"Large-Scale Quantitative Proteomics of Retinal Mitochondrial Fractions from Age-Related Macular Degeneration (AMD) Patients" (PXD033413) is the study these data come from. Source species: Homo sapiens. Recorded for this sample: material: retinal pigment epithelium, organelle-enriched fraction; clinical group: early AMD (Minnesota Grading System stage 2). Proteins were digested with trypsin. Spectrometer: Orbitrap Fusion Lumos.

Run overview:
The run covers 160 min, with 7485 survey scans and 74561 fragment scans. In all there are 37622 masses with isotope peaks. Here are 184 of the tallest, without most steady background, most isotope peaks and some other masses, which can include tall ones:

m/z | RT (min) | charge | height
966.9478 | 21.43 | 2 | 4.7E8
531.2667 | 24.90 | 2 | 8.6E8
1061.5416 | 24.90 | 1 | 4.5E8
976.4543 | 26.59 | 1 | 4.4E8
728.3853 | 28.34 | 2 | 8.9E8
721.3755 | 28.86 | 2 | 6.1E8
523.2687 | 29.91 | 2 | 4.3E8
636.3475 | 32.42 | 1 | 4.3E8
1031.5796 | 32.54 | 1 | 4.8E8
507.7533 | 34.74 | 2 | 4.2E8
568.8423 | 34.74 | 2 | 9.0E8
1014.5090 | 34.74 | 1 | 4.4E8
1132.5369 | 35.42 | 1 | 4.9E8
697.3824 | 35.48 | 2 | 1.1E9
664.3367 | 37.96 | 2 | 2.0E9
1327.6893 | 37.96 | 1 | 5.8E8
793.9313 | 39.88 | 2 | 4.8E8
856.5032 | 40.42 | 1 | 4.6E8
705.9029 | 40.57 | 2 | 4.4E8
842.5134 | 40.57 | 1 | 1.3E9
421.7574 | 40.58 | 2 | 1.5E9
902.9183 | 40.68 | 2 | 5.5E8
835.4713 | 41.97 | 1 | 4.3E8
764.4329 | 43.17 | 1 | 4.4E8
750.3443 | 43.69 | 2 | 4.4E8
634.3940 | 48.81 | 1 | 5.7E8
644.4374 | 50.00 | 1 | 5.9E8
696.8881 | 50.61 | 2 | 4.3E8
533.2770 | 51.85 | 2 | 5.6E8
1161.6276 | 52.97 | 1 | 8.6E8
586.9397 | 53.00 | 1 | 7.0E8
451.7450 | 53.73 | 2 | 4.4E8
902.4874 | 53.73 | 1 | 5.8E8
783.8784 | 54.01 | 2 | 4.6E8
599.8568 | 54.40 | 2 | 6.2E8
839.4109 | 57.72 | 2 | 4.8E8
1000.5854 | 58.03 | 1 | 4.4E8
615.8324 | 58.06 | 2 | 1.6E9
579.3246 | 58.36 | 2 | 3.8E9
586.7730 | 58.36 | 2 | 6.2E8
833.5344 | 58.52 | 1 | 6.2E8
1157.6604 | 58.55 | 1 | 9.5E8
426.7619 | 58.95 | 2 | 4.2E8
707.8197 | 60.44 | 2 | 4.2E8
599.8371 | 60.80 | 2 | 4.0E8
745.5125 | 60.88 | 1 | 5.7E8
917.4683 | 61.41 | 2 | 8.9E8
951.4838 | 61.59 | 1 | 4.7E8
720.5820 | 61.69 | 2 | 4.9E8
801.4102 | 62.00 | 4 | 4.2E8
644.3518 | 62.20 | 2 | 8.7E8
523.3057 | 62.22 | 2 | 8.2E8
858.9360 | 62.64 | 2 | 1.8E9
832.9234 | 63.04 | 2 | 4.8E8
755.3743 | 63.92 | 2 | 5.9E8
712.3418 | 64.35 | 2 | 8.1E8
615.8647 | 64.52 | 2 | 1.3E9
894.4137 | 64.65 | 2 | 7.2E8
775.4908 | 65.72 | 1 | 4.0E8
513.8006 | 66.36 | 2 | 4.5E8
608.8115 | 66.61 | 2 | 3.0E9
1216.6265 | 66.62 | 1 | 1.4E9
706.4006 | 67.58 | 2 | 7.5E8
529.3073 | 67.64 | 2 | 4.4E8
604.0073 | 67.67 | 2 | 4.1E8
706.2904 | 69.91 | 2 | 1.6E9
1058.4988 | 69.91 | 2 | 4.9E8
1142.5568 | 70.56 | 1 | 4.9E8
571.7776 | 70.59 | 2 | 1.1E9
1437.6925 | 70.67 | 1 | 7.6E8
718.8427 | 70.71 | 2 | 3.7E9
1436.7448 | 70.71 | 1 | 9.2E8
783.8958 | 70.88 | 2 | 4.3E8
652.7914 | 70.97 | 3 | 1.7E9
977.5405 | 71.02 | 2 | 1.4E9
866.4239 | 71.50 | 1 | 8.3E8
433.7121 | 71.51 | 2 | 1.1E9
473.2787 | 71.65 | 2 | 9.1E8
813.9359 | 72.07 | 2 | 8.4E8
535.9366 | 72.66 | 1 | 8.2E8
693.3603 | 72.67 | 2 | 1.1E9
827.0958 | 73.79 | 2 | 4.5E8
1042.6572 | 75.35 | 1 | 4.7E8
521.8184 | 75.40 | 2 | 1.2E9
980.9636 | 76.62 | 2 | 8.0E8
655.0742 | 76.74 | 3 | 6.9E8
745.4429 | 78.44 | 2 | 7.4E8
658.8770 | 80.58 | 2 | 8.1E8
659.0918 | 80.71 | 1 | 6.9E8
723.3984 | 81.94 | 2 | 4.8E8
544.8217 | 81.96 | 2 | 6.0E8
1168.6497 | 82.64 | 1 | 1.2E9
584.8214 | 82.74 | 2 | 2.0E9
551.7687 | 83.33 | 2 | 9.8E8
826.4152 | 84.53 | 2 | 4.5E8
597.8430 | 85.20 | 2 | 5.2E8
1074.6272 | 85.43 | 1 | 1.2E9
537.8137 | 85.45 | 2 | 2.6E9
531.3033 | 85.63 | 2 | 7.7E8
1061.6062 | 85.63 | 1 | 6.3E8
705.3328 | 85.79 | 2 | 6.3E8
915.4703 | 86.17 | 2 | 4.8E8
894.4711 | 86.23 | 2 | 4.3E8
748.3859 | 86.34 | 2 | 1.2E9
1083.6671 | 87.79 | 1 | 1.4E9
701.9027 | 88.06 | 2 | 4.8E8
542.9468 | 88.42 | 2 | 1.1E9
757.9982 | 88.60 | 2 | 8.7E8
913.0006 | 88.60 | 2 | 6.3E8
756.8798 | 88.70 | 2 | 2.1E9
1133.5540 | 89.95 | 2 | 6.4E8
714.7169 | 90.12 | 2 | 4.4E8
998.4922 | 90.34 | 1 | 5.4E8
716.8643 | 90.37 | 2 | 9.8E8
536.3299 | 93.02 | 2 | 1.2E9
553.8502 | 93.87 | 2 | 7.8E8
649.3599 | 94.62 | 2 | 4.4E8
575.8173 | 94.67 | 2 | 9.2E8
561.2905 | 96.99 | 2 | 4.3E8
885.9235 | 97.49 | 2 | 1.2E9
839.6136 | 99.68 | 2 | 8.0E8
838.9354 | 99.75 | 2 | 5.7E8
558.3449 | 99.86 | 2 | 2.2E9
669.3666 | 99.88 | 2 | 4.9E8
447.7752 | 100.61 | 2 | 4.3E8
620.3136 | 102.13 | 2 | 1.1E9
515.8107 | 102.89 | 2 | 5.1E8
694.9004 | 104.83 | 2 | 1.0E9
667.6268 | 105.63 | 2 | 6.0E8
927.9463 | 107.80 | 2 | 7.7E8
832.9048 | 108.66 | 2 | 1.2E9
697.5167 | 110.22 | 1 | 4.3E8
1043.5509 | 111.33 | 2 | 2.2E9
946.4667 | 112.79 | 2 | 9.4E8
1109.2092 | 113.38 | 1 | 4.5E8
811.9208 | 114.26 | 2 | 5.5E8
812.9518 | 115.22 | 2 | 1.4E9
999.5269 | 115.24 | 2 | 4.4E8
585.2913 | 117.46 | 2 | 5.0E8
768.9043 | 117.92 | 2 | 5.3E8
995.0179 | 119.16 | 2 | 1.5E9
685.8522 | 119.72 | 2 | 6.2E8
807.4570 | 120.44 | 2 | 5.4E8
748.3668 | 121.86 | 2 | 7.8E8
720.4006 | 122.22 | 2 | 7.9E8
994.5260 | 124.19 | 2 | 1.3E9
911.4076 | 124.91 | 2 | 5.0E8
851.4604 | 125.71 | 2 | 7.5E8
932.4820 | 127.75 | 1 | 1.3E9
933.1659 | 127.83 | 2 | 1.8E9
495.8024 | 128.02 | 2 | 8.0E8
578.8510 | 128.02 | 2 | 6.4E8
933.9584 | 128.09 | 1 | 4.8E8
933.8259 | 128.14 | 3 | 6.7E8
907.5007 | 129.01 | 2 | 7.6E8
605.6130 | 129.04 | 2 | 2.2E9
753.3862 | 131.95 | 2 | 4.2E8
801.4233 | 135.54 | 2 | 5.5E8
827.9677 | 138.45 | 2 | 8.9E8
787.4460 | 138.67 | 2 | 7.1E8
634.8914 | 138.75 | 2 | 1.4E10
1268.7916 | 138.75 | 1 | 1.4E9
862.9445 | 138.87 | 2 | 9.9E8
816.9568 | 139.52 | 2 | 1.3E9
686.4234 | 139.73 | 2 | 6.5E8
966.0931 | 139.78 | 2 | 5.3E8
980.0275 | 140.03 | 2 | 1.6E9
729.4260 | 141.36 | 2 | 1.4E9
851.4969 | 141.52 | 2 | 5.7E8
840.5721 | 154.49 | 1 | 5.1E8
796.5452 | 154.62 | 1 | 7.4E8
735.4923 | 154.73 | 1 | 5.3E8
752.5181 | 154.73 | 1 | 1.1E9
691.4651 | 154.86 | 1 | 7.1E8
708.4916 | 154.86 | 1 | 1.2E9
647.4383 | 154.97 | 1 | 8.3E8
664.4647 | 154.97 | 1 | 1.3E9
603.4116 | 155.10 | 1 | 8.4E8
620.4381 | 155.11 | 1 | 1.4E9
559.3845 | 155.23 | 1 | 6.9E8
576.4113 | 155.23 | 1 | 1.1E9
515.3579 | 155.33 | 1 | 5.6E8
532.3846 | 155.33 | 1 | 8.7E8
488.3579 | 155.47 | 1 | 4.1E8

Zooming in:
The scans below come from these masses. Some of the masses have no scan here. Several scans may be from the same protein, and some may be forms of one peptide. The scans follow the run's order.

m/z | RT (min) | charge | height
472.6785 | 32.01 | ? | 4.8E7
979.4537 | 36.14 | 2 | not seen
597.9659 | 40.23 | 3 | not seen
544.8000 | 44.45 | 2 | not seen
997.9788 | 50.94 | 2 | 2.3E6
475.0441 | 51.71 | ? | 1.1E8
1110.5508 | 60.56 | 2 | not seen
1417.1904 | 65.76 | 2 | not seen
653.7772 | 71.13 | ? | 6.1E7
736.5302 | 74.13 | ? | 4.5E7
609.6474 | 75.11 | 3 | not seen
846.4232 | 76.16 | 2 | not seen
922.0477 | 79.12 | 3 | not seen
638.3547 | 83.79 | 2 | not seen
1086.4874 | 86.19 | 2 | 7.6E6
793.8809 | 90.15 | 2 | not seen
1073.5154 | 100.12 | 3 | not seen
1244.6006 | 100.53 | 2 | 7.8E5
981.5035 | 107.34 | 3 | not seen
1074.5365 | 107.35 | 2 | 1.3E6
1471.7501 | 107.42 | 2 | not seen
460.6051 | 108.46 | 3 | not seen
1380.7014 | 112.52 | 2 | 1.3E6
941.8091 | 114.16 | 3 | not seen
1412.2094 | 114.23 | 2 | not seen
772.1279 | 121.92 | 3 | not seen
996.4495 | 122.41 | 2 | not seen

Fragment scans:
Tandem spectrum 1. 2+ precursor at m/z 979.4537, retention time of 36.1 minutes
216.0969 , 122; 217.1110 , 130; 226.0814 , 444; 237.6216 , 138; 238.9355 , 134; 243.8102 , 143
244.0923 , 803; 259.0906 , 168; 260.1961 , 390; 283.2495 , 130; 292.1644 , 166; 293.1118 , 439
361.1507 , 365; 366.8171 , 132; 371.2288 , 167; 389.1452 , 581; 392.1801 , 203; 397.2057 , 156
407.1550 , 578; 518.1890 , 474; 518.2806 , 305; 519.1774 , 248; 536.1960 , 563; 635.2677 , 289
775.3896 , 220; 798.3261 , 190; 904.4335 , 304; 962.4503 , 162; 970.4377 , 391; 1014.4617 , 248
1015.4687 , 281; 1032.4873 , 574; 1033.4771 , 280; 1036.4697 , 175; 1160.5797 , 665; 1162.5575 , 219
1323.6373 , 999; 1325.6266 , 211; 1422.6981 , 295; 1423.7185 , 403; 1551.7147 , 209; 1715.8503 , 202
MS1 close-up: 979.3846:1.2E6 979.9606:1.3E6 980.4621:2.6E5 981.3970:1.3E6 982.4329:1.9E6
Putative peptide: ENYEVYKQEQEEELK (99%)
Matched peaks:
y10 1323.6373
b2 244.0923
y9 1160.5797
b3-H2O 389.1452
b3 407.1550
y8 1032.4873
b4 536.1960
b4-H2O 518.1890
b2-H2O 226.0814
internal YE 293.1118
prec-H2O++ 970.4377
y2 260.1961
y4 518.2806
y7 904.4335
y11 1422.6981
b5 635.2677
y8-NH3 1015.4687
y8-H2O 1014.4617
b4-NH3 519.1774
y6 775.3896
internal YEV 392.1801
b6 798.3261
b8-H2O 1036.4697
internal EE 259.0906
y3-H2O 371.2288
internal YK 292.1644
a2 216.0969

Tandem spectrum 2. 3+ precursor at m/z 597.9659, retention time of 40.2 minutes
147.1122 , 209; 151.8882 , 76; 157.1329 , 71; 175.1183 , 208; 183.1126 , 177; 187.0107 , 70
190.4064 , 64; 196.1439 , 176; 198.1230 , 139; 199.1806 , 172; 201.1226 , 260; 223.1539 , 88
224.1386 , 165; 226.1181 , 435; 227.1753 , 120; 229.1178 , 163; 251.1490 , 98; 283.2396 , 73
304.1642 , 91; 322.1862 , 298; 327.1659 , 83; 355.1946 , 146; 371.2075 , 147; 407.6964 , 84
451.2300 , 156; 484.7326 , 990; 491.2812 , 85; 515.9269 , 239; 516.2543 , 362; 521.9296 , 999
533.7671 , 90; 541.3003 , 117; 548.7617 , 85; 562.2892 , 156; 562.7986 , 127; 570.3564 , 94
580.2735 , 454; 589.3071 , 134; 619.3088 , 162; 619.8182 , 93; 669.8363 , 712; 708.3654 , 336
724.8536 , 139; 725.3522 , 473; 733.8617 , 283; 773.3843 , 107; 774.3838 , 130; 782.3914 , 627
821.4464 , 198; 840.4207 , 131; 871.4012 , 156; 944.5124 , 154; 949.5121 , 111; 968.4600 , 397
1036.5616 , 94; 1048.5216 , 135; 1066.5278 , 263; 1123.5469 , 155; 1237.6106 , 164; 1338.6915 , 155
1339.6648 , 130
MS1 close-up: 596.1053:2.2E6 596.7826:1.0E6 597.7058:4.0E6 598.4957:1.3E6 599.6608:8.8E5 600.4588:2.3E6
Putative peptide: LDPQTNSSQIKEEFR (99%)
Matched peaks:
y13+++ 521.9296
y11++ 669.8363
y13++ 782.3914
y12-NH3++ 725.3522
y4 580.2735
y3++ 226.1181
y5 708.3654
y2 322.1862
y12++ 733.8617
b10-H2O 1066.5278
a2 201.1226
y1 175.1183
y6 821.4464
y10 1237.6106
b2 229.1178
y10++ 619.3088
y3 451.2300
y9++ 562.2892
y12-H2O++ 724.8536
y7 949.5121
y13-H2O++ 773.3843
internal PQT 327.1659

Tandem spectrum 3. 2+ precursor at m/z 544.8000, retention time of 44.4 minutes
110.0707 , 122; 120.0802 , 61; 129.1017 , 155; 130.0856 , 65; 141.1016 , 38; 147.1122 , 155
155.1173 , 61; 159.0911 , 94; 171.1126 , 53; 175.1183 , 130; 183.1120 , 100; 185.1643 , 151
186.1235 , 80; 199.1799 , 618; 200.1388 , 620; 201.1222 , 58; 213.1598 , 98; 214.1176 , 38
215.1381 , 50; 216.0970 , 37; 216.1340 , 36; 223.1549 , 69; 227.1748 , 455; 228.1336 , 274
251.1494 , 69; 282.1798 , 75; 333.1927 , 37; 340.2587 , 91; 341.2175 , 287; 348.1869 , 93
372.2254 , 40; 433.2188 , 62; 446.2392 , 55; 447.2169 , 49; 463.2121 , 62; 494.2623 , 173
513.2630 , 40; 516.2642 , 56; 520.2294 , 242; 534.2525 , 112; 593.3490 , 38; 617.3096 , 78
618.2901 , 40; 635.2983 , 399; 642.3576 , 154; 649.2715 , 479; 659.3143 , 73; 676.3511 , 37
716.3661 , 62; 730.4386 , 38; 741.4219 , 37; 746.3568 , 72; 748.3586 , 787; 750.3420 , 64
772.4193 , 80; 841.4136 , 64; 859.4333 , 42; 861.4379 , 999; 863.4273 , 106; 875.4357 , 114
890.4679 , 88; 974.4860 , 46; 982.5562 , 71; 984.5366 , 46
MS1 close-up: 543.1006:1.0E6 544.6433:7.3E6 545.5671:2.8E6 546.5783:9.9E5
Putative peptide: NLLITADNSK (99%)
Matched peaks:
a2 200.1388
y6 635.2983
b3 341.2175
b2 228.1336
y1 147.1122
y1-H2O 129.1017
y5 534.2525
y3 348.1869
internal LLI 340.2587
y1-NH3 130.0856
y4 463.2121
y2-H2O 216.1340

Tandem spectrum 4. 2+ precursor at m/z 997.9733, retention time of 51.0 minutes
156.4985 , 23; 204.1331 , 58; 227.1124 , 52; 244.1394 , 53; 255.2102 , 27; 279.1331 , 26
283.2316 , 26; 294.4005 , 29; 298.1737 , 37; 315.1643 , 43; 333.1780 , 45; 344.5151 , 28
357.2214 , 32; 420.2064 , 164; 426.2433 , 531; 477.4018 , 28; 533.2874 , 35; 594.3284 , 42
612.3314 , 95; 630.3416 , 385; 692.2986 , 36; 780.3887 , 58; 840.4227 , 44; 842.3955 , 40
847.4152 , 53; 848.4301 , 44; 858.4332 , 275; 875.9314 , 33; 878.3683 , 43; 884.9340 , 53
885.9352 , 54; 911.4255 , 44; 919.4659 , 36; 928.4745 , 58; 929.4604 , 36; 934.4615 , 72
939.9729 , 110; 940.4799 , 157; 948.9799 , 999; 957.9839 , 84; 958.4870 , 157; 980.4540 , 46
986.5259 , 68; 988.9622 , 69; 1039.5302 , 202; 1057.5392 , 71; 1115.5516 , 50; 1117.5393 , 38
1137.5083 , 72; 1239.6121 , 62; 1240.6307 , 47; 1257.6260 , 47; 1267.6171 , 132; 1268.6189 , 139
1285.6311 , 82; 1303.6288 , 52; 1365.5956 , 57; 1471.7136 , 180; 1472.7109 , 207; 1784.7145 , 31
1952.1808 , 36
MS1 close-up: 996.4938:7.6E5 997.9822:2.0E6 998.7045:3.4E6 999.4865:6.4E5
Putative peptide: SRLS[Phospho]PAGEMKPMPLSEGK (99%)
Matched peaks:
prec-H3PO4++ 948.9799
b4-H3PO4 426.2433
y6 630.3416
y8 858.4332
y14 13C 1472.7109
b10-H3PO4 1039.5302
y14 1471.7136
y4 420.2064
b12-H3PO4 13C 1268.6189
b12-H3PO4 1267.6171
y6-H2O 612.3314
b10 1137.5083
prec-H2O++ 988.9622
y9 986.5259
y2 204.1331
b8-H3PO4 780.3887
b12 1365.5956
b2 244.1394
b16-H3PO4++ 847.4152
b2-NH3 227.1124
y12 1303.6288
y3 333.1780
y8-H2O 840.4227
b9-H3PO4 911.4255
b8 878.3683
y3-H2O 315.1643
b6-H3PO4 594.3284
internal PLS 298.1737
y5 533.2874
b17-H3PO4++ 875.9314
b3 357.2214

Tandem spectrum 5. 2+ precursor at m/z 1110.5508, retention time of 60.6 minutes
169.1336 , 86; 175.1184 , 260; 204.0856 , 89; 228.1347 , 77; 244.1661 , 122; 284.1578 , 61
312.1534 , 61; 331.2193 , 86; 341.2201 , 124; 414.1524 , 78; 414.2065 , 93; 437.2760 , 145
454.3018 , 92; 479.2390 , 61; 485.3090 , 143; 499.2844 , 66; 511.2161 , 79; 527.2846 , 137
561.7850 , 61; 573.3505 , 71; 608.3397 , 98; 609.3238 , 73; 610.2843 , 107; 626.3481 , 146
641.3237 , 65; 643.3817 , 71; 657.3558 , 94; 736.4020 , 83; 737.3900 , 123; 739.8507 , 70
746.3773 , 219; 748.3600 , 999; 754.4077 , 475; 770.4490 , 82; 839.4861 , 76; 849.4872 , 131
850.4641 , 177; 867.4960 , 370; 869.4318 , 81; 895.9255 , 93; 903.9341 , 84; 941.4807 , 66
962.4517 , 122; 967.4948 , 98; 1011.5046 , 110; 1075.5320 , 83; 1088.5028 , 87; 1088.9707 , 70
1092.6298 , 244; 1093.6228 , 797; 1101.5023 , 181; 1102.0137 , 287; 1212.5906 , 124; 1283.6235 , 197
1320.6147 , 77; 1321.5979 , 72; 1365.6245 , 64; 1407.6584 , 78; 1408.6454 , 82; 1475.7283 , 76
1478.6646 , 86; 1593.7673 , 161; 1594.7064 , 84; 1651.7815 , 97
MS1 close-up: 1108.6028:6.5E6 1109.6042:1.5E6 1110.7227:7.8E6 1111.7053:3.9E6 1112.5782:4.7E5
Putative peptide: AQSPVSGPNVAHLTDGATLNDR (90%)
Matched peaks:
y1 175.1184
y7 746.3773
y12 1283.6235
y11 1212.5906
y9 962.4517
b7-NH3 610.2843
y19++ 967.4948
y10 1075.5320
y17++ 869.4318

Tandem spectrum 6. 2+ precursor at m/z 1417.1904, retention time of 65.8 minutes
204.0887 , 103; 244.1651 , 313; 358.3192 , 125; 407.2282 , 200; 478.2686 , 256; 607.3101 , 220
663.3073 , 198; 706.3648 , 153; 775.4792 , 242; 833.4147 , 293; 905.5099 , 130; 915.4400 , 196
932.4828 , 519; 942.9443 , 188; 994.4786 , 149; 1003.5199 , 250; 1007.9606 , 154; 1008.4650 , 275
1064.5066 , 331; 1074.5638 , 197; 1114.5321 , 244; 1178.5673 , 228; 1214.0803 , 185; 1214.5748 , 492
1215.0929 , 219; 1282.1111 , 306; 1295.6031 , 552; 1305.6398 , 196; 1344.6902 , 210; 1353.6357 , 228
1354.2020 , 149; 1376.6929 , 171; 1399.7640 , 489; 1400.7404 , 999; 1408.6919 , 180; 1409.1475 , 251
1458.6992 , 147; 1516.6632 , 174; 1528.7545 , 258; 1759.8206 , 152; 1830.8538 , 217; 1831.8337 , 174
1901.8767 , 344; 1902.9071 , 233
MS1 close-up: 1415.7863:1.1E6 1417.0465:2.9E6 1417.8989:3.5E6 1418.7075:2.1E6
Putative peptide: KEGGQYGLVAAC[Carbamidomethyl]AAGGQGHAMIVEAYPK (90%)
Matched peaks:
b26++ 1295.6031
b9 932.4828
b25++ 13C 1214.5748
y19 1901.8767
b22++ 1064.5066
y2 244.1651
b8 833.4147
b21++ 13C 1008.4650
y15 1528.7545
y4 478.2686
b10 1003.5199
b24++ 1178.5673
y5 607.3101
y18 1830.8538
y3 407.2282
b6 663.3073
b11 1074.5638
b13 1305.6398
b9-NH3 915.4400
y19-NH3++ 942.9443
b25++ 1214.0803
prec-NH3++ 1408.6919
b21++ 1007.9606
y6 706.3648
y17 1759.8206

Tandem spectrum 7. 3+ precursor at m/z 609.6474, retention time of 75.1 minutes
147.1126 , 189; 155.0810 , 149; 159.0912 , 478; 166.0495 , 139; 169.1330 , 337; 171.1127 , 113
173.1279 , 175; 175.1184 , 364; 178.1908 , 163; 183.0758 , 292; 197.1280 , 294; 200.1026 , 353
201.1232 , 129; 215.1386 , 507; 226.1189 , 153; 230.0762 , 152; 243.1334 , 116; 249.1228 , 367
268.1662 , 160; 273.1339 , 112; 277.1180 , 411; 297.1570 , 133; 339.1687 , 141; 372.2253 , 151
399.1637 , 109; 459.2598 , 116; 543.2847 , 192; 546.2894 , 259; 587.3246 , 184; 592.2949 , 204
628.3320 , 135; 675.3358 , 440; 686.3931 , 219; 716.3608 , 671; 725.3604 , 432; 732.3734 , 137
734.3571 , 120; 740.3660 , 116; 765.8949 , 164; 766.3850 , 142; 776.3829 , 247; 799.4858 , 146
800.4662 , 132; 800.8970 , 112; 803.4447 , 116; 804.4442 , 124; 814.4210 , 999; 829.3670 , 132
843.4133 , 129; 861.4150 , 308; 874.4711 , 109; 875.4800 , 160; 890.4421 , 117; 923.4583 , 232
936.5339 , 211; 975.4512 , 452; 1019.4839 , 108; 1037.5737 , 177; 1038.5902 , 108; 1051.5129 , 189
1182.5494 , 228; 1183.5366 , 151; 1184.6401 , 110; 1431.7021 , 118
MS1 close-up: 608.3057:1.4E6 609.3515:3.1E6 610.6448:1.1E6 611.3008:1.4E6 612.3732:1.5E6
Putative peptide: AQPVSC[Carbamidomethyl]FTHLVQANVR (99%)
Matched peaks:
y14++ 814.4210
y12++ 716.3608
y1 175.1184
b2 200.1026
b2-NH3 183.0758
y6 686.3931
y8 936.5339
y14+++ 543.2847
y5 587.3246
y9 1037.5737
y13++ 765.8949
b3 297.1570
y12 1431.7021
y10 1184.6401
Likely interfering peptide: FETPGIMQFTNEEKR, 3+, precursor 609.63. Ions: b2 277.1180, y5 675.3358, y6 776.3829, y7 923.4583, y8 1051.5129, y9 1182.5494

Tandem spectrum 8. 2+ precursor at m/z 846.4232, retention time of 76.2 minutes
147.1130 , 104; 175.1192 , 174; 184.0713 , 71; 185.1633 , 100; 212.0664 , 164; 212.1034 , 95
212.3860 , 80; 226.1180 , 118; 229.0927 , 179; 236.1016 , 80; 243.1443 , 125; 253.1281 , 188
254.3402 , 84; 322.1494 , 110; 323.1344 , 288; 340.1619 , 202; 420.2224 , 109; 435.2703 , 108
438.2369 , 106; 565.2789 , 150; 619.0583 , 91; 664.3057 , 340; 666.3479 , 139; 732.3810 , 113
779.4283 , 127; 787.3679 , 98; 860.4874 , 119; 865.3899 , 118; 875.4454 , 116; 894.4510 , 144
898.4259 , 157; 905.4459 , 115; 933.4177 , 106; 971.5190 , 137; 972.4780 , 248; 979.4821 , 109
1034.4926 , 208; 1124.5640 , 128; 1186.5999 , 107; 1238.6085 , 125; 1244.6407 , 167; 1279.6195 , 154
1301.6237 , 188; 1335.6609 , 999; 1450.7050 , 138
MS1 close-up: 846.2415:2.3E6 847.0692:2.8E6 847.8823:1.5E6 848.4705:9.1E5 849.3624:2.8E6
Putative peptide: NNKPNMVDLLDQYK (99%)
Matched peaks:
y11 1335.6609
b3-NH3 340.1619
b2 229.0927
b2-NH3 212.0664
y7 894.4510
y5 666.3479
y9 1124.5640
y6 779.4283
y10 1238.6085
y12++ 732.3810
y3-H2O 420.2224
y3 438.2369
y1 147.1130

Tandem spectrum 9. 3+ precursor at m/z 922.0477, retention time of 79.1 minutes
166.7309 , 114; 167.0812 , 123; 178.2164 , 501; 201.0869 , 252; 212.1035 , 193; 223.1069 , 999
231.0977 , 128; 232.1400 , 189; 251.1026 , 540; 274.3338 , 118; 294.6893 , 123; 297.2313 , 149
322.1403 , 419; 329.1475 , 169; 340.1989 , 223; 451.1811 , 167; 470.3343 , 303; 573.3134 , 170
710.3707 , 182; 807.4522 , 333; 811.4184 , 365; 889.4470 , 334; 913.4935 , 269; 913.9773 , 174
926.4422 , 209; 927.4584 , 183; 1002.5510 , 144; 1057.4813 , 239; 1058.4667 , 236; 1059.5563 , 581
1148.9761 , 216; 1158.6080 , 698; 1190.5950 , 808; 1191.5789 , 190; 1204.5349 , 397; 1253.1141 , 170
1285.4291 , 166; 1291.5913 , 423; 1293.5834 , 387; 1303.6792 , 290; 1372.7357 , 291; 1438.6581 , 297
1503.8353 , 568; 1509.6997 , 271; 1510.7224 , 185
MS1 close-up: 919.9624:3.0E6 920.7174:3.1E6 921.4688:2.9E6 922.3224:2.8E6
Putative peptide: SYAEQGTNC[Carbamidomethyl]DEAFSFMDTHNLNGR (99%)
Matched peaks:
a2 223.1069
b2 251.1026
y11 1291.5913
b3 322.1403
y10 1204.5349
y7 811.4184
y12 1438.6581
y13 1509.6997
y9 1057.4813
y20-NH3++ 1148.9761
y8 926.4422
y2 232.1400
y6 710.3707
y5 573.3134
internal AEQ 329.1475
b4 451.1811

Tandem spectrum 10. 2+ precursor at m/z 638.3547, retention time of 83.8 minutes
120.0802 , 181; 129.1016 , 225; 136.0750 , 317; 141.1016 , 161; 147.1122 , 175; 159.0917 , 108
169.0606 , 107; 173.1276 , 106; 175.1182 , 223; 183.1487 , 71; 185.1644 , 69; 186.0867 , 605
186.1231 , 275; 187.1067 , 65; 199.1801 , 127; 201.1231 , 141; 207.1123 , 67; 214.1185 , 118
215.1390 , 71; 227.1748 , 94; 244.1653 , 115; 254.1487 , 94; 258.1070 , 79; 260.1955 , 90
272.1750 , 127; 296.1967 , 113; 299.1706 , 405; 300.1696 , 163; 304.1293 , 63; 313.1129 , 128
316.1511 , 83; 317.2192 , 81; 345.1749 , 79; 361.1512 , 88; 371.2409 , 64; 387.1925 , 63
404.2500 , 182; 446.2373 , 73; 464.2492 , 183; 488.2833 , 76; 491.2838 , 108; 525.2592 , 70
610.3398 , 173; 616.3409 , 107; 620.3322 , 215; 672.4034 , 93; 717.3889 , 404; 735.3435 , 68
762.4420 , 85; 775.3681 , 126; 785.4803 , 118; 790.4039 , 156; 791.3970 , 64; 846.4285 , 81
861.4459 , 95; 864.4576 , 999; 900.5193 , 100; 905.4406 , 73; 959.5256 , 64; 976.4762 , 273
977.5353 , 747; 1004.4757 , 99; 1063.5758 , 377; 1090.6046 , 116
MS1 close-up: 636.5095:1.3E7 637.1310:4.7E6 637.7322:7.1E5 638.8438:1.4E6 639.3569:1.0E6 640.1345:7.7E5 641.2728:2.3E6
Putative peptide: ANILFTQELAR (99%)
Matched peaks:
y7 864.4576
y8 977.5353
b2 186.0867
b3 299.1706
y6 717.3889
y1 175.1182
imm(F) 120.0802
b2-NH3 169.0606
y5 616.3409
y4 488.2833
y8-H2O 959.5256

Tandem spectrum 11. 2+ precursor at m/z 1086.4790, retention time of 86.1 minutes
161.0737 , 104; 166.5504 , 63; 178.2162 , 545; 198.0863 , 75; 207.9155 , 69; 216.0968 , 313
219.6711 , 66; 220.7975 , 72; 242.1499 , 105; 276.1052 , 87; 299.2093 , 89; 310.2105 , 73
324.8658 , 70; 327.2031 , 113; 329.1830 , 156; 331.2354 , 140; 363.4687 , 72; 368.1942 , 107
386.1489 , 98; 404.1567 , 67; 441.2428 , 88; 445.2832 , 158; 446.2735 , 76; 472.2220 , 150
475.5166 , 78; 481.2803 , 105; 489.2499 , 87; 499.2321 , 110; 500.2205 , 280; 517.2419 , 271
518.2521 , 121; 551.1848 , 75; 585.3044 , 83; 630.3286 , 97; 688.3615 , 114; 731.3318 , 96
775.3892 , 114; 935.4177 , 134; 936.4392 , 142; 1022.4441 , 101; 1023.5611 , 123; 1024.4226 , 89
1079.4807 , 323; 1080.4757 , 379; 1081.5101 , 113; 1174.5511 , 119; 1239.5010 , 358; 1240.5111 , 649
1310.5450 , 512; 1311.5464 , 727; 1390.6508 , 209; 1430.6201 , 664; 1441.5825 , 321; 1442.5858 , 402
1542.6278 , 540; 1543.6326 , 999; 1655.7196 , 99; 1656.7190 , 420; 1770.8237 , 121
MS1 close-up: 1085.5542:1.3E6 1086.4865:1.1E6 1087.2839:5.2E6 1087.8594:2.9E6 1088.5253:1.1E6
Putative peptide: GMSQLITMAC[Carbamidomethyl]GSC[Carbamidomethyl]SNENALK (99%)
Matched peaks:
y14 13C 1543.6326
y12 13C 1311.5464
y14 1542.6278
y12 1310.5450
y13 13C 1442.5858
y10 13C 1080.4757
y11 1239.5010
y10 1079.4807
y13 1441.5825
b5-NH3 500.2205
b5 517.2419
y4 445.2832
internal SQL 329.1830
y3 331.2354
y8 935.4177
y7 775.3892
y6 688.3615
b5-H2O 499.2321
a2 161.0737
y9 1022.4441
y15 1655.7196
b4-H2O 386.1489
b6 630.3286
b3 276.1052
a5 489.2499
b4 404.1567

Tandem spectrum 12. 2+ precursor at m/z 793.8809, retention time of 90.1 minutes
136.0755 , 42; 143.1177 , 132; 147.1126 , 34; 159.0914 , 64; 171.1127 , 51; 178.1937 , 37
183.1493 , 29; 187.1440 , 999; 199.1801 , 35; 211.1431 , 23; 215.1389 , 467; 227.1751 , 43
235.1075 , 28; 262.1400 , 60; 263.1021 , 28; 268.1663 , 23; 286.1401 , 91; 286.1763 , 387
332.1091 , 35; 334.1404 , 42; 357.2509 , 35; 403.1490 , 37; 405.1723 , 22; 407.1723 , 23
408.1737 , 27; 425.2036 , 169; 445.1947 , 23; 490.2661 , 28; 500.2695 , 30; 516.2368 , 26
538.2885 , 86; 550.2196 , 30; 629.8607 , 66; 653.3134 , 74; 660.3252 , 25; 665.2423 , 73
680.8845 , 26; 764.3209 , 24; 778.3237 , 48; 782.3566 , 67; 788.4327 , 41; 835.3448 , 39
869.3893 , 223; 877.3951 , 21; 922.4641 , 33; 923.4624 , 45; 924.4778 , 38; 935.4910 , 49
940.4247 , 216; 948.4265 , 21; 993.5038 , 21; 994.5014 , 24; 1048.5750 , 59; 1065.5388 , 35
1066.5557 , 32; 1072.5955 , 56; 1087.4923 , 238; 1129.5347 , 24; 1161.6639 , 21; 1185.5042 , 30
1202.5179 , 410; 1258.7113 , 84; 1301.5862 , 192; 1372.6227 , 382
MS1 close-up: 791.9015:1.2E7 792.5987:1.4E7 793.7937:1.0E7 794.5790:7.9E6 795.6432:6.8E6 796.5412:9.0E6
Putative peptide: TIAVDFASEDIYDK (99%)
Matched peaks:
a2 187.1440
b2 215.1389
y10 1202.5179
b3 286.1763
y12 1372.6227
y9 1087.4923
y7 869.3893
y8 940.4247
y11 1301.5862
y3 425.2036
internal AV-CO 143.1177
internal AVD 286.1401
y4 538.2885
y5 653.3134
y6 782.3566
y2 262.1400
internal AV 171.1127
imm(Y) 136.0755
internal DFA 334.1404
internal SED 332.1091
y1 147.1126
y10-NH3 1185.5042
b5 500.2695
internal DF 263.1021
internal DF-CO 235.1075
y3-NH3 408.1737
b3-H2O 268.1663
internal SEDI 445.1947

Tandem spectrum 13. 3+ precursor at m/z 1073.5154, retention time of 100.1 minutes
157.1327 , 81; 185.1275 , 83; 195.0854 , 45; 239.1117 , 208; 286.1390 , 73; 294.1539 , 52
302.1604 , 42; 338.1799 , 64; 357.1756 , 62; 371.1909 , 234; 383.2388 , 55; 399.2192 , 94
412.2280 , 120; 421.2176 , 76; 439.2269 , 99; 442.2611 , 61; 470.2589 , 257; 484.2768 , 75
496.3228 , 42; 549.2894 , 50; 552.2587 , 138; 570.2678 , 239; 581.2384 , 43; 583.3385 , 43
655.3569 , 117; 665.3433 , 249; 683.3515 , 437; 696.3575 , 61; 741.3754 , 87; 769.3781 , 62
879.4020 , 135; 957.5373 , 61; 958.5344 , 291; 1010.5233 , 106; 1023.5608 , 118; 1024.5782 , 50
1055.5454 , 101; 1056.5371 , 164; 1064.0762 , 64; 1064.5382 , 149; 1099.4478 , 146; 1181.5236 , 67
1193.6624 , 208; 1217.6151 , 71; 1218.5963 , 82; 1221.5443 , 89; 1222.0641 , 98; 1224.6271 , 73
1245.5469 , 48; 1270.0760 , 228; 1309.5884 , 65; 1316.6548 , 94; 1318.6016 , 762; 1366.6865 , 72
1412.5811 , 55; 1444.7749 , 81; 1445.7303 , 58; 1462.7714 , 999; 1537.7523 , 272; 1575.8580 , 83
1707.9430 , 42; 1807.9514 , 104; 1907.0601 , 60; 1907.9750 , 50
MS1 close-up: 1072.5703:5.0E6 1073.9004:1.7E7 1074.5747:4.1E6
Putative peptide: AIVDALPPPC[Carbamidomethyl]ESAC[Carbamidomethyl]TVPTDVDKWFHHQK (90%)
Matched peaks:
y22++ 1318.6016
y12 1537.7523
b5 470.2589
y21++ 1270.0760
y3 412.2280
y7 1010.5233
b4 399.2192
y20++ 1221.5443
b2 185.1275
a2 157.1327
internal VDA 286.1390
y9 1224.6271
y22-H2O++ 1309.5884
y12++ 769.3781
y5 696.3575
a5 442.2611
y4 549.2894
internal PPPC[Carbamidomethyl]E 581.2384
b6 583.3385

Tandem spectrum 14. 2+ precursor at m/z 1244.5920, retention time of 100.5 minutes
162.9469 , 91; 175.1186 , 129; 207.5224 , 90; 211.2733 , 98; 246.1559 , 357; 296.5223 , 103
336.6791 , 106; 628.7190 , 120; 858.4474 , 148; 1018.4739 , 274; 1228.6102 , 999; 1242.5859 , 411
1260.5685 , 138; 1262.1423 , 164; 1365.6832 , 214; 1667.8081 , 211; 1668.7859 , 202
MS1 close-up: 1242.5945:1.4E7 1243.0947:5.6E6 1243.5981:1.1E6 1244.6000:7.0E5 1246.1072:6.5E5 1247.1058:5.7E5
Putative peptide: MEAAGFTISGASHPIC[Carbamidomethyl]PVMLGDAR (90%)
Matched peaks:
y11 1228.6102
y2 246.1559
y9 1018.4739
y12 1365.6832
y16 1667.8081
y8 858.4474
b13 1260.5685
y1 175.1186

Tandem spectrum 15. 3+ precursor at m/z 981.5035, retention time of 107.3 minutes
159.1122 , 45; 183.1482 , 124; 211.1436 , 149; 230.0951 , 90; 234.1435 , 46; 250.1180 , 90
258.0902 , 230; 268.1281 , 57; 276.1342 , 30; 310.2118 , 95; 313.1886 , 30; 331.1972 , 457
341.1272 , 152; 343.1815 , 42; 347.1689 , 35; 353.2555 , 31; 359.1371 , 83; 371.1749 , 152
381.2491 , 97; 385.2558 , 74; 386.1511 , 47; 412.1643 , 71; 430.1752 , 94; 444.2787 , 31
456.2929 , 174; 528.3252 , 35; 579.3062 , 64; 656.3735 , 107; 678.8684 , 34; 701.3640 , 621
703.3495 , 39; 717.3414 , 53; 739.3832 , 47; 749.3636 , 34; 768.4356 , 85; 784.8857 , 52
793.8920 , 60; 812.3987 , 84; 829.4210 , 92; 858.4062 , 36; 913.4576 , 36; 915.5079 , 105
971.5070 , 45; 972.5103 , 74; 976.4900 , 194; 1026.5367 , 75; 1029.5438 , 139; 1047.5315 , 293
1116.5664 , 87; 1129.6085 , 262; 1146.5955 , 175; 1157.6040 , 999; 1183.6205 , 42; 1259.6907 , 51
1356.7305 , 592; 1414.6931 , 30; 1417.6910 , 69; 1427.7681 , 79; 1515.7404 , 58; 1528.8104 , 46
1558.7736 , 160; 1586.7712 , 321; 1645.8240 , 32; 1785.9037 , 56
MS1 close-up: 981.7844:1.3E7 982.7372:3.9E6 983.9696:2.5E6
Putative peptide: SVLRPSQFGGQPC[Carbamidomethyl]TAPLVAFQPC[Carbamidomethyl]IPSK (99%)
Matched peaks:
b11 1157.6040
y6 701.3640
y12 1356.7305
y3 331.1972
b15 1586.7712
y9 1047.5315
a11 1129.6085
internal PC[Carbamidomethyl] 258.0902
y8 976.4900
y10 1146.5955
b4 456.2929
a15 1558.7736
internal PC[Carbamidomethyl]T-H2O 341.1272
internal PC[Carbamidomethyl]I 371.1749
internal PL 211.1436
b10 1029.5438
internal PL-CO 183.1482
internal PLVAFQ 656.3735
b8 915.5079
internal APLV 381.2491
internal PLV 310.2118
internal PC[Carbamidomethyl]TA 430.1752
y7 829.4210
internal PC[Carbamidomethyl]-CO 230.0951
b7 768.4356
y7-NH3 812.3987
internal PC[Carbamidomethyl]T 359.1371
y13 1427.7681
b11++ 579.3062
b15++ 793.8920
b14 1515.7404
y16 1785.9037
b15-H2O++ 784.8857
y11 1259.6907
internal QPC[Carbamidomethyl] 386.1511
y2 234.1435
y14 1528.8104
a2 159.1122
internal AFQ 347.1689
y12++ 678.8684
b14-H2O++ 749.3636
y4 444.2787
internal QF 276.1342
b13 1414.6931
y3-H2O 313.1886

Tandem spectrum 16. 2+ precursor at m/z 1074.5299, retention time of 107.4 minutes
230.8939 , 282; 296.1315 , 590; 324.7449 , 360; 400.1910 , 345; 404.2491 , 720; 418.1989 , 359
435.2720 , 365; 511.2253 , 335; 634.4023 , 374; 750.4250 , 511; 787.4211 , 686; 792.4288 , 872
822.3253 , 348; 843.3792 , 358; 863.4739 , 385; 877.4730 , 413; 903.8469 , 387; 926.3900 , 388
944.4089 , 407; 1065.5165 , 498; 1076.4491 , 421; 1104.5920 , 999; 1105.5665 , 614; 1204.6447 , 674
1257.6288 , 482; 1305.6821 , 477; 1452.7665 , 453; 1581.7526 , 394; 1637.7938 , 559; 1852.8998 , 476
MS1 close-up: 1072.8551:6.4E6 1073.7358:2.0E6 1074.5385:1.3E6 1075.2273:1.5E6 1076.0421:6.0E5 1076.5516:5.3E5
Putative peptide: GTHSQGQFTMPLAGMSLGSLK (90%)
Matched peaks:
y8 792.4288
y4 404.2491
y12 1204.6447
b3 296.1315
prec-H2O++ 1065.5165
y13 1305.6821
y18 1852.8998
y14 1452.7665
b9 944.4089
y9 863.4739
b8 843.3792
b5 511.2253

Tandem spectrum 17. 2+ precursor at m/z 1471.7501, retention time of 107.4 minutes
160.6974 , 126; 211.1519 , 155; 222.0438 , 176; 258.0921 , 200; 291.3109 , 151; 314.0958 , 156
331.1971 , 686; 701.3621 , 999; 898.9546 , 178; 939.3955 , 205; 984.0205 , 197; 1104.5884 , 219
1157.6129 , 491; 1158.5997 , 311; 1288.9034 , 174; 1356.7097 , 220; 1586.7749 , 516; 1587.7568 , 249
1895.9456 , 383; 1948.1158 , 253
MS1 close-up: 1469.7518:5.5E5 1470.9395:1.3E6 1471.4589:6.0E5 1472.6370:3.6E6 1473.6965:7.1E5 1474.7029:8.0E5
Same neutral mass as scan 15, in a different charge state and at about the same time. Recurring here: scan 15's b11, b15, y3, y6 and y12.
Putative peptide: SVLRPSQFGGQPC[Carbamidomethyl]TAPLVAFQPC[Carbamidomethyl]IPSK (90%)
Matched peaks:
y6 701.3621
y3 331.1971
b15 1586.7749
b11 1157.6129
b18 1895.9456
y12 1356.7097
internal PC[Carbamidomethyl] 258.0921
b19++ 984.0205
b17++ 898.9546

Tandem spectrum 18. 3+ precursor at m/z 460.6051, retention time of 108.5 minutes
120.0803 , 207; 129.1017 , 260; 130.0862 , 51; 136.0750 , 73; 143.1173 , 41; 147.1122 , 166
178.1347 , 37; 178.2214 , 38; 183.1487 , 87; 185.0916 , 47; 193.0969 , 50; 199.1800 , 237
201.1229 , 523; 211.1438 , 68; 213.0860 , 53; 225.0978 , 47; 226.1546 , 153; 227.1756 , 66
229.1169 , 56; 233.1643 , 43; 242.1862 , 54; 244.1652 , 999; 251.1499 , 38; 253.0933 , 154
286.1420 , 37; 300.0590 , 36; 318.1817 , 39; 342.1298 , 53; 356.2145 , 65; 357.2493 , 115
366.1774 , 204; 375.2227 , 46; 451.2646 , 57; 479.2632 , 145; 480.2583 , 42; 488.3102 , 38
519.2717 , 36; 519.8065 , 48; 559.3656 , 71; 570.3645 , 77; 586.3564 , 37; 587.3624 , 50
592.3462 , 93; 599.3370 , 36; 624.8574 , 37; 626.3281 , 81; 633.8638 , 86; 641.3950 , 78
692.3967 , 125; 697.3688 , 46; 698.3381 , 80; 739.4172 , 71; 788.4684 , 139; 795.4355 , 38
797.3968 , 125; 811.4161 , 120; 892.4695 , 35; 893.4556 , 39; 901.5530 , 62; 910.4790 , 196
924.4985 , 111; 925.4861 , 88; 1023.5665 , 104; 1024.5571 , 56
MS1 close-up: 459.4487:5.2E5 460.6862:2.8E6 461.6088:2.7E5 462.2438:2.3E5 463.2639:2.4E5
Putative peptide: LLDHLFANVIPK (99%)
Matched peaks:
y2 244.1652
internal LD-CO 201.1229
y1-H2O 129.1017
a2 199.1800
imm(F) 120.0803
internal LDH 366.1774
y1 147.1122
internal DH 253.0933
y2-H2O 226.1546
b4 479.2632
y7 788.4684
y3 357.2493
b8 924.4985
b9 1023.5665
b5 592.3462
internal IP-CO 183.1487
y11++ 633.8638
y6 641.3950
y5 570.3645
b6 739.4172
internal IP 211.1438
b2 227.1756
y8 901.5530
a4 451.2646
internal LD 229.1169
y1-NH3 130.0862
y9++ 519.8065
internal DH-CO 225.0978
internal HL 251.1499
y11-H2O++ 624.8574

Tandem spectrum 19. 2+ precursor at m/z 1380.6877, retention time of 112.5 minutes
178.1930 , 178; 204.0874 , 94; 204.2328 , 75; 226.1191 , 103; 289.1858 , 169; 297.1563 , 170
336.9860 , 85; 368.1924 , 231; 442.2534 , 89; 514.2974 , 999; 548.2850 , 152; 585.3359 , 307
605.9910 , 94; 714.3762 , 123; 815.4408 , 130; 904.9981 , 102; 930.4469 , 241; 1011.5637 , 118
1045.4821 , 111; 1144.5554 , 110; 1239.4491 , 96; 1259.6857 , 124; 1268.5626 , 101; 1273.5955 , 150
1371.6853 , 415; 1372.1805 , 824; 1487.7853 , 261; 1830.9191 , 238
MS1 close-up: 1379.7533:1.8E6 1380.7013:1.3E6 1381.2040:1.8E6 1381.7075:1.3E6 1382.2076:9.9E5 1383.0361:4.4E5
Putative peptide: EYVRPGLPVTFIDEVDSEEAPQAAK (99%)
Matched peaks:
y5 514.2974
prec-NH3++ 1372.1805
prec-H2O++ 1371.6853
y6 585.3359
b13 1487.7853
y9 930.4469
b16 1830.9191
internal APQA 368.1924
internal APQ 297.1563
y3 289.1858
b4 548.2850
y12 1273.5955
b7 815.4408
b11 1259.6857
y7 714.3762
b9 1011.5637
y10 1045.4821
y11 1144.5554
internal PQ 226.1191

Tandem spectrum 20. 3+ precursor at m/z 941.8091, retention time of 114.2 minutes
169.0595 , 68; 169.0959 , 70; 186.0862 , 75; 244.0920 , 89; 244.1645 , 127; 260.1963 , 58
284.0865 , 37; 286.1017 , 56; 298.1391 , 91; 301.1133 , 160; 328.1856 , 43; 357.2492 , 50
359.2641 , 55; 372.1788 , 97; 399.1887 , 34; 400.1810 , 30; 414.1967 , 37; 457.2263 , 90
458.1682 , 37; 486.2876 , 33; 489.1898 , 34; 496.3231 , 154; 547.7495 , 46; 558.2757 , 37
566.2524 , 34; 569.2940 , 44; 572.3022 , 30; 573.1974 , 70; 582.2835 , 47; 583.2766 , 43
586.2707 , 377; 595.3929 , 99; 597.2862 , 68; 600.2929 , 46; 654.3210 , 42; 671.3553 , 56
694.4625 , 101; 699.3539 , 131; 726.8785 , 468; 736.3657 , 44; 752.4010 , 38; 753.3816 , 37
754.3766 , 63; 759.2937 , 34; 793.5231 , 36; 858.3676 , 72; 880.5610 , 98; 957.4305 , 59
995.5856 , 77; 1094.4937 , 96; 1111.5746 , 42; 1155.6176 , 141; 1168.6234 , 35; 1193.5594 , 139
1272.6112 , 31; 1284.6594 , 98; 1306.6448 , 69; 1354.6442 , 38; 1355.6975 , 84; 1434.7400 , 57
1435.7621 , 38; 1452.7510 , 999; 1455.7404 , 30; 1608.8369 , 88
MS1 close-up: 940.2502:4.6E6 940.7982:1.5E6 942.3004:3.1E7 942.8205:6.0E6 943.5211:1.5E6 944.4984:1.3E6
Putative peptide: GQDSTLGLSLNEGVPAEC[Carbamidomethyl]DSVVVHVLK (99%)
Matched peaks:
y13 1452.7510
y13++ 726.8785
b3 301.1133
y4 496.3231
y10 1155.6176
y6 694.4625
y5 595.3929
y8 880.5610
y11 1284.6594
internal PAE 298.1391
internal QD 244.0920
y15 1608.8369
y12 1355.6975
y9 995.5856
b2 186.0862
internal PA 169.0959
internal PAEC[Carbamidomethyl]D 573.1974
b2-NH3 169.0595
b8-H2O 754.3766
y2 260.1963
y13-H2O 1434.7400
y3 359.2641
y21++ 1111.5746
b14-NH3 1354.6442
b3-NH3 284.0865
internal LNEG 414.1967
internal PAEC[Carbamidomethyl] 458.1682
y7 793.5231
b5 489.1898
b13 1272.6112
internal NEGV 400.1810

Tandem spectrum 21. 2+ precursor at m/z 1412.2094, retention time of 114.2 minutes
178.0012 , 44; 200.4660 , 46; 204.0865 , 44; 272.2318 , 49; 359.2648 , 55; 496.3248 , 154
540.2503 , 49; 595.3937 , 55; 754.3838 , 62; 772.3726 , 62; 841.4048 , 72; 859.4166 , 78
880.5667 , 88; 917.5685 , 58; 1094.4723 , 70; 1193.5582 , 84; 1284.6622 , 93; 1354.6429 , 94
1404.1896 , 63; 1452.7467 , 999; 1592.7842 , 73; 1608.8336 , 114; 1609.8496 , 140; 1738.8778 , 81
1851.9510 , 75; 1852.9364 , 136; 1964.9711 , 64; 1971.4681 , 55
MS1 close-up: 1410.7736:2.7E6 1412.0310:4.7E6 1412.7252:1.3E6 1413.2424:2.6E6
Same neutral mass as scan 20, in a different charge state and at about the same time. The peaks in common include scan 20's y3, y4, y5, y8, y11, y13 and y15.
Putative peptide: GQDSTLGLSLNEGVPAEC[Carbamidomethyl]DSVVVHVLK (90%)
Matched peaks:
y13 1452.7467
y4 496.3248
y15 13C 1609.8496
y15 1608.8336
b14-NH3 1354.6429
y11 1284.6622
y8 880.5667
b9 859.4166
y17 1851.9510
b9-H2O 841.4048
b8 772.3726
b8-H2O 754.3838
y5 595.3937
y3 359.2648

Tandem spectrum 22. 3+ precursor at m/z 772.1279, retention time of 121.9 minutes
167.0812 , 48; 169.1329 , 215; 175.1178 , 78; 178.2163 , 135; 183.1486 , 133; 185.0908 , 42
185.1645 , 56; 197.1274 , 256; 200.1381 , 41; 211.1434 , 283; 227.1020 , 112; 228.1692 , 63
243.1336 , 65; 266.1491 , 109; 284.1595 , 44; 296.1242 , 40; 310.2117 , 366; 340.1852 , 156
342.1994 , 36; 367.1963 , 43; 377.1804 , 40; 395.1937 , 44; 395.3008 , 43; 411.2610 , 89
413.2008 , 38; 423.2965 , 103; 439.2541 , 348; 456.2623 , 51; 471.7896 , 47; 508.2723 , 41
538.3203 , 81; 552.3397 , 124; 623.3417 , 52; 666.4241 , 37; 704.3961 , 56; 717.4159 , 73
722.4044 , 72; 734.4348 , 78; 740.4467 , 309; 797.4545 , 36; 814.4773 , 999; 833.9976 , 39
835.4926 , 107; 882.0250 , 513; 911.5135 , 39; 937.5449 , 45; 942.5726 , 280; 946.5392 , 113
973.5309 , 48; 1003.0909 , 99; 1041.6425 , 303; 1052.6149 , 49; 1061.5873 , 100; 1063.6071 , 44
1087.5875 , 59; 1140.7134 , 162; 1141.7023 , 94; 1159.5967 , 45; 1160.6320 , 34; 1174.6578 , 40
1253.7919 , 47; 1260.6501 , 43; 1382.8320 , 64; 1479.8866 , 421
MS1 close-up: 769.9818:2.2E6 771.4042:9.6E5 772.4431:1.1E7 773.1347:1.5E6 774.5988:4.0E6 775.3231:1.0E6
Putative peptide: IPVIEPSVPELVVKPGATVTLR (99%)
Matched peaks:
y8 814.4773
y17++ 882.0250
y14 1479.8866
b3 310.2117
internal PVIE 439.2541
y14++ 740.4467
y10 1041.6425
b2 211.1434
y9 942.5726
internal PV 197.1274
internal PV-CO 169.1329
y11 1140.7134
internal IEP 340.1852
a2 183.1486
b5 552.3397
y18++ 946.5392
internal EP 227.1020
internal PSV-H2O 266.1491
b8 835.4926
b4 423.2965
b10 1061.5873
y19++ 1003.0909
internal PELVV 538.3203
y21+++ 734.4348
y1 175.1178
y7 717.4159
internal IE 243.1336
y13 1382.8320
internal VK 228.1692
internal PVIEPS 623.3417
y20++ 1052.6149
internal PS-H2O 167.0812
y9++ 471.7896
y12 1253.7919
y18-H2O++ 937.5449
internal PSV 284.1595
a4 395.3008
internal PS 185.0908
b11 1174.6578
internal EPSV 413.2008
y8-NH3 797.4545
internal VIE 342.1994

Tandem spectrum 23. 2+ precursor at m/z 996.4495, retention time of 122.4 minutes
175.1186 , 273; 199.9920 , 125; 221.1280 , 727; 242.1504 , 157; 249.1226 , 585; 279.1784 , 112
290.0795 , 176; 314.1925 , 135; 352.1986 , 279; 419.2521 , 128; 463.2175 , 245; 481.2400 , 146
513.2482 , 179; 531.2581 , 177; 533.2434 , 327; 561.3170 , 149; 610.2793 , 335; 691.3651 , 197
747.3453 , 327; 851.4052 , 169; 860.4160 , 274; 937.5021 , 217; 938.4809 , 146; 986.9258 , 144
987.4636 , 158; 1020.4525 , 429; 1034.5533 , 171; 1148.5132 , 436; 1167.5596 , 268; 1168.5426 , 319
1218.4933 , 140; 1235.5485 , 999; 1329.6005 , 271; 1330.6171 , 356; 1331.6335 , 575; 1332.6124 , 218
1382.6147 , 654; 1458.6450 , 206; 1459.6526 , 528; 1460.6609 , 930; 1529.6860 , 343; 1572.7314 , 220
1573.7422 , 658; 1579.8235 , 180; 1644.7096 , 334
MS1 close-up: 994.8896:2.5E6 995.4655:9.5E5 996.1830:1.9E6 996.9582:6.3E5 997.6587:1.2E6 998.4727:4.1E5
Putative peptide: TFVDFFSQC[Carbamidomethyl]LHEE[Methyl]YR (70%); alternatively TFVDFFSQC[Carbamidomethyl]LHEEYR[Methyl] (10%); alternatively none of these (20%)
Positional isomers that this scan does not fully resolve.
Matched peaks under the best match:
y9 1235.5485
a2 221.1280
b11 1382.6147
b2 249.1226
y8 1148.5132
y7 1020.4525
y11 1529.6860
b5 610.2793
y12 1644.7096
y5 747.3453
y6 860.4160
y1 175.1186
b4 463.2175
y3 481.2400

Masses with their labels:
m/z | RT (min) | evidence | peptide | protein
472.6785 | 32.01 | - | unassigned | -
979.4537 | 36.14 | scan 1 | ENYEVYKQEQEEELK | DNAJC25
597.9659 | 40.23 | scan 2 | LDPQTNSSQIKEEFR | PTPRM
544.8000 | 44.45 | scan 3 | NLLITADNSK | SLC4A10
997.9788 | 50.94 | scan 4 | SRLS[Phospho]PAGEMKPMPLSEGK | BCL2L13
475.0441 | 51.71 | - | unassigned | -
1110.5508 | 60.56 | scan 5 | AQSPVSGPNVAHLTDGATLNDR | VPS13D
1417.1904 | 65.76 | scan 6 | KEGGQYGLVAAC[Carbamidomethyl]AAGGQGHAMIVEAYPK | HADHB
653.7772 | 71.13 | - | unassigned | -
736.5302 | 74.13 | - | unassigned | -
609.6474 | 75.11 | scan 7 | AQPVSC[Carbamidomethyl]FTHLVQANVR | CACNA2D2
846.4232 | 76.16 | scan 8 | NNKPNMVDLLDQYK | PTPRM
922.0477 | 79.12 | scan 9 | SYAEQGTNC[Carbamidomethyl]DEAFSFMDTHNLNGR | PTPRM
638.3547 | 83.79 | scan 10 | ANILFTQELAR | RDH11
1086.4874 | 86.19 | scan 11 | GMSQLITMAC[Carbamidomethyl]GSC[Carbamidomethyl]SNENALK | ABAT
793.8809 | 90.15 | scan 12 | TIAVDFASEDIYDK | HSD17B12
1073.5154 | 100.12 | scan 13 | AIVDALPPPC[Carbamidomethyl]ESAC[Carbamidomethyl]TVPTDVDKWFHHQK | PPA1
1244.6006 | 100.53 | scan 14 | MEAAGFTISGASHPIC[Carbamidomethyl]PVMLGDAR | GCAT
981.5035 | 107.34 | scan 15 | SVLRPSQFGGQPC[Carbamidomethyl]TAPLVAFQPC[Carbamidomethyl]IPSK | C6
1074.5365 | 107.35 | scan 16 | GTHSQGQFTMPLAGMSLGSLK | VPS13D
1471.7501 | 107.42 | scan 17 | SVLRPSQFGGQPC[Carbamidomethyl]TAPLVAFQPC[Carbamidomethyl]IPSK | C6
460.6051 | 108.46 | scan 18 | LLDHLFANVIPK | DMGDH
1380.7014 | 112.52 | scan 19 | EYVRPGLPVTFIDEVDSEEAPQAAK | TPRN
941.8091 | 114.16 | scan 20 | GQDSTLGLSLNEGVPAEC[Carbamidomethyl]DSVVVHVLK | FAAH
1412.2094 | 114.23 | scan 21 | GQDSTLGLSLNEGVPAEC[Carbamidomethyl]DSVVVHVLK | FAAH
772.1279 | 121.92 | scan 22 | IPVIEPSVPELVVKPGATVTLR | CSF1R
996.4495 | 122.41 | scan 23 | TFVDFFSQC[Carbamidomethyl]LHEE[Methyl]YR (uncertain) | HSD17B12, if the peptide is right

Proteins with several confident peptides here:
- Scans 2, 8 and 9: 3 peptides of Receptor-type tyrosine-protein phosphatase mu (PTPRM, P28827). These scans cover residues 794-817, 1177-1191 and 1426-1439 of its 1452 residues.
- Scans 5 and 16: 2 peptides of Intermembrane lipid transfer protein VPS13D (VPS13D, Q5THJ4). These scans cover residues 1040-1061 and 2099-2119 of its 4388 residues.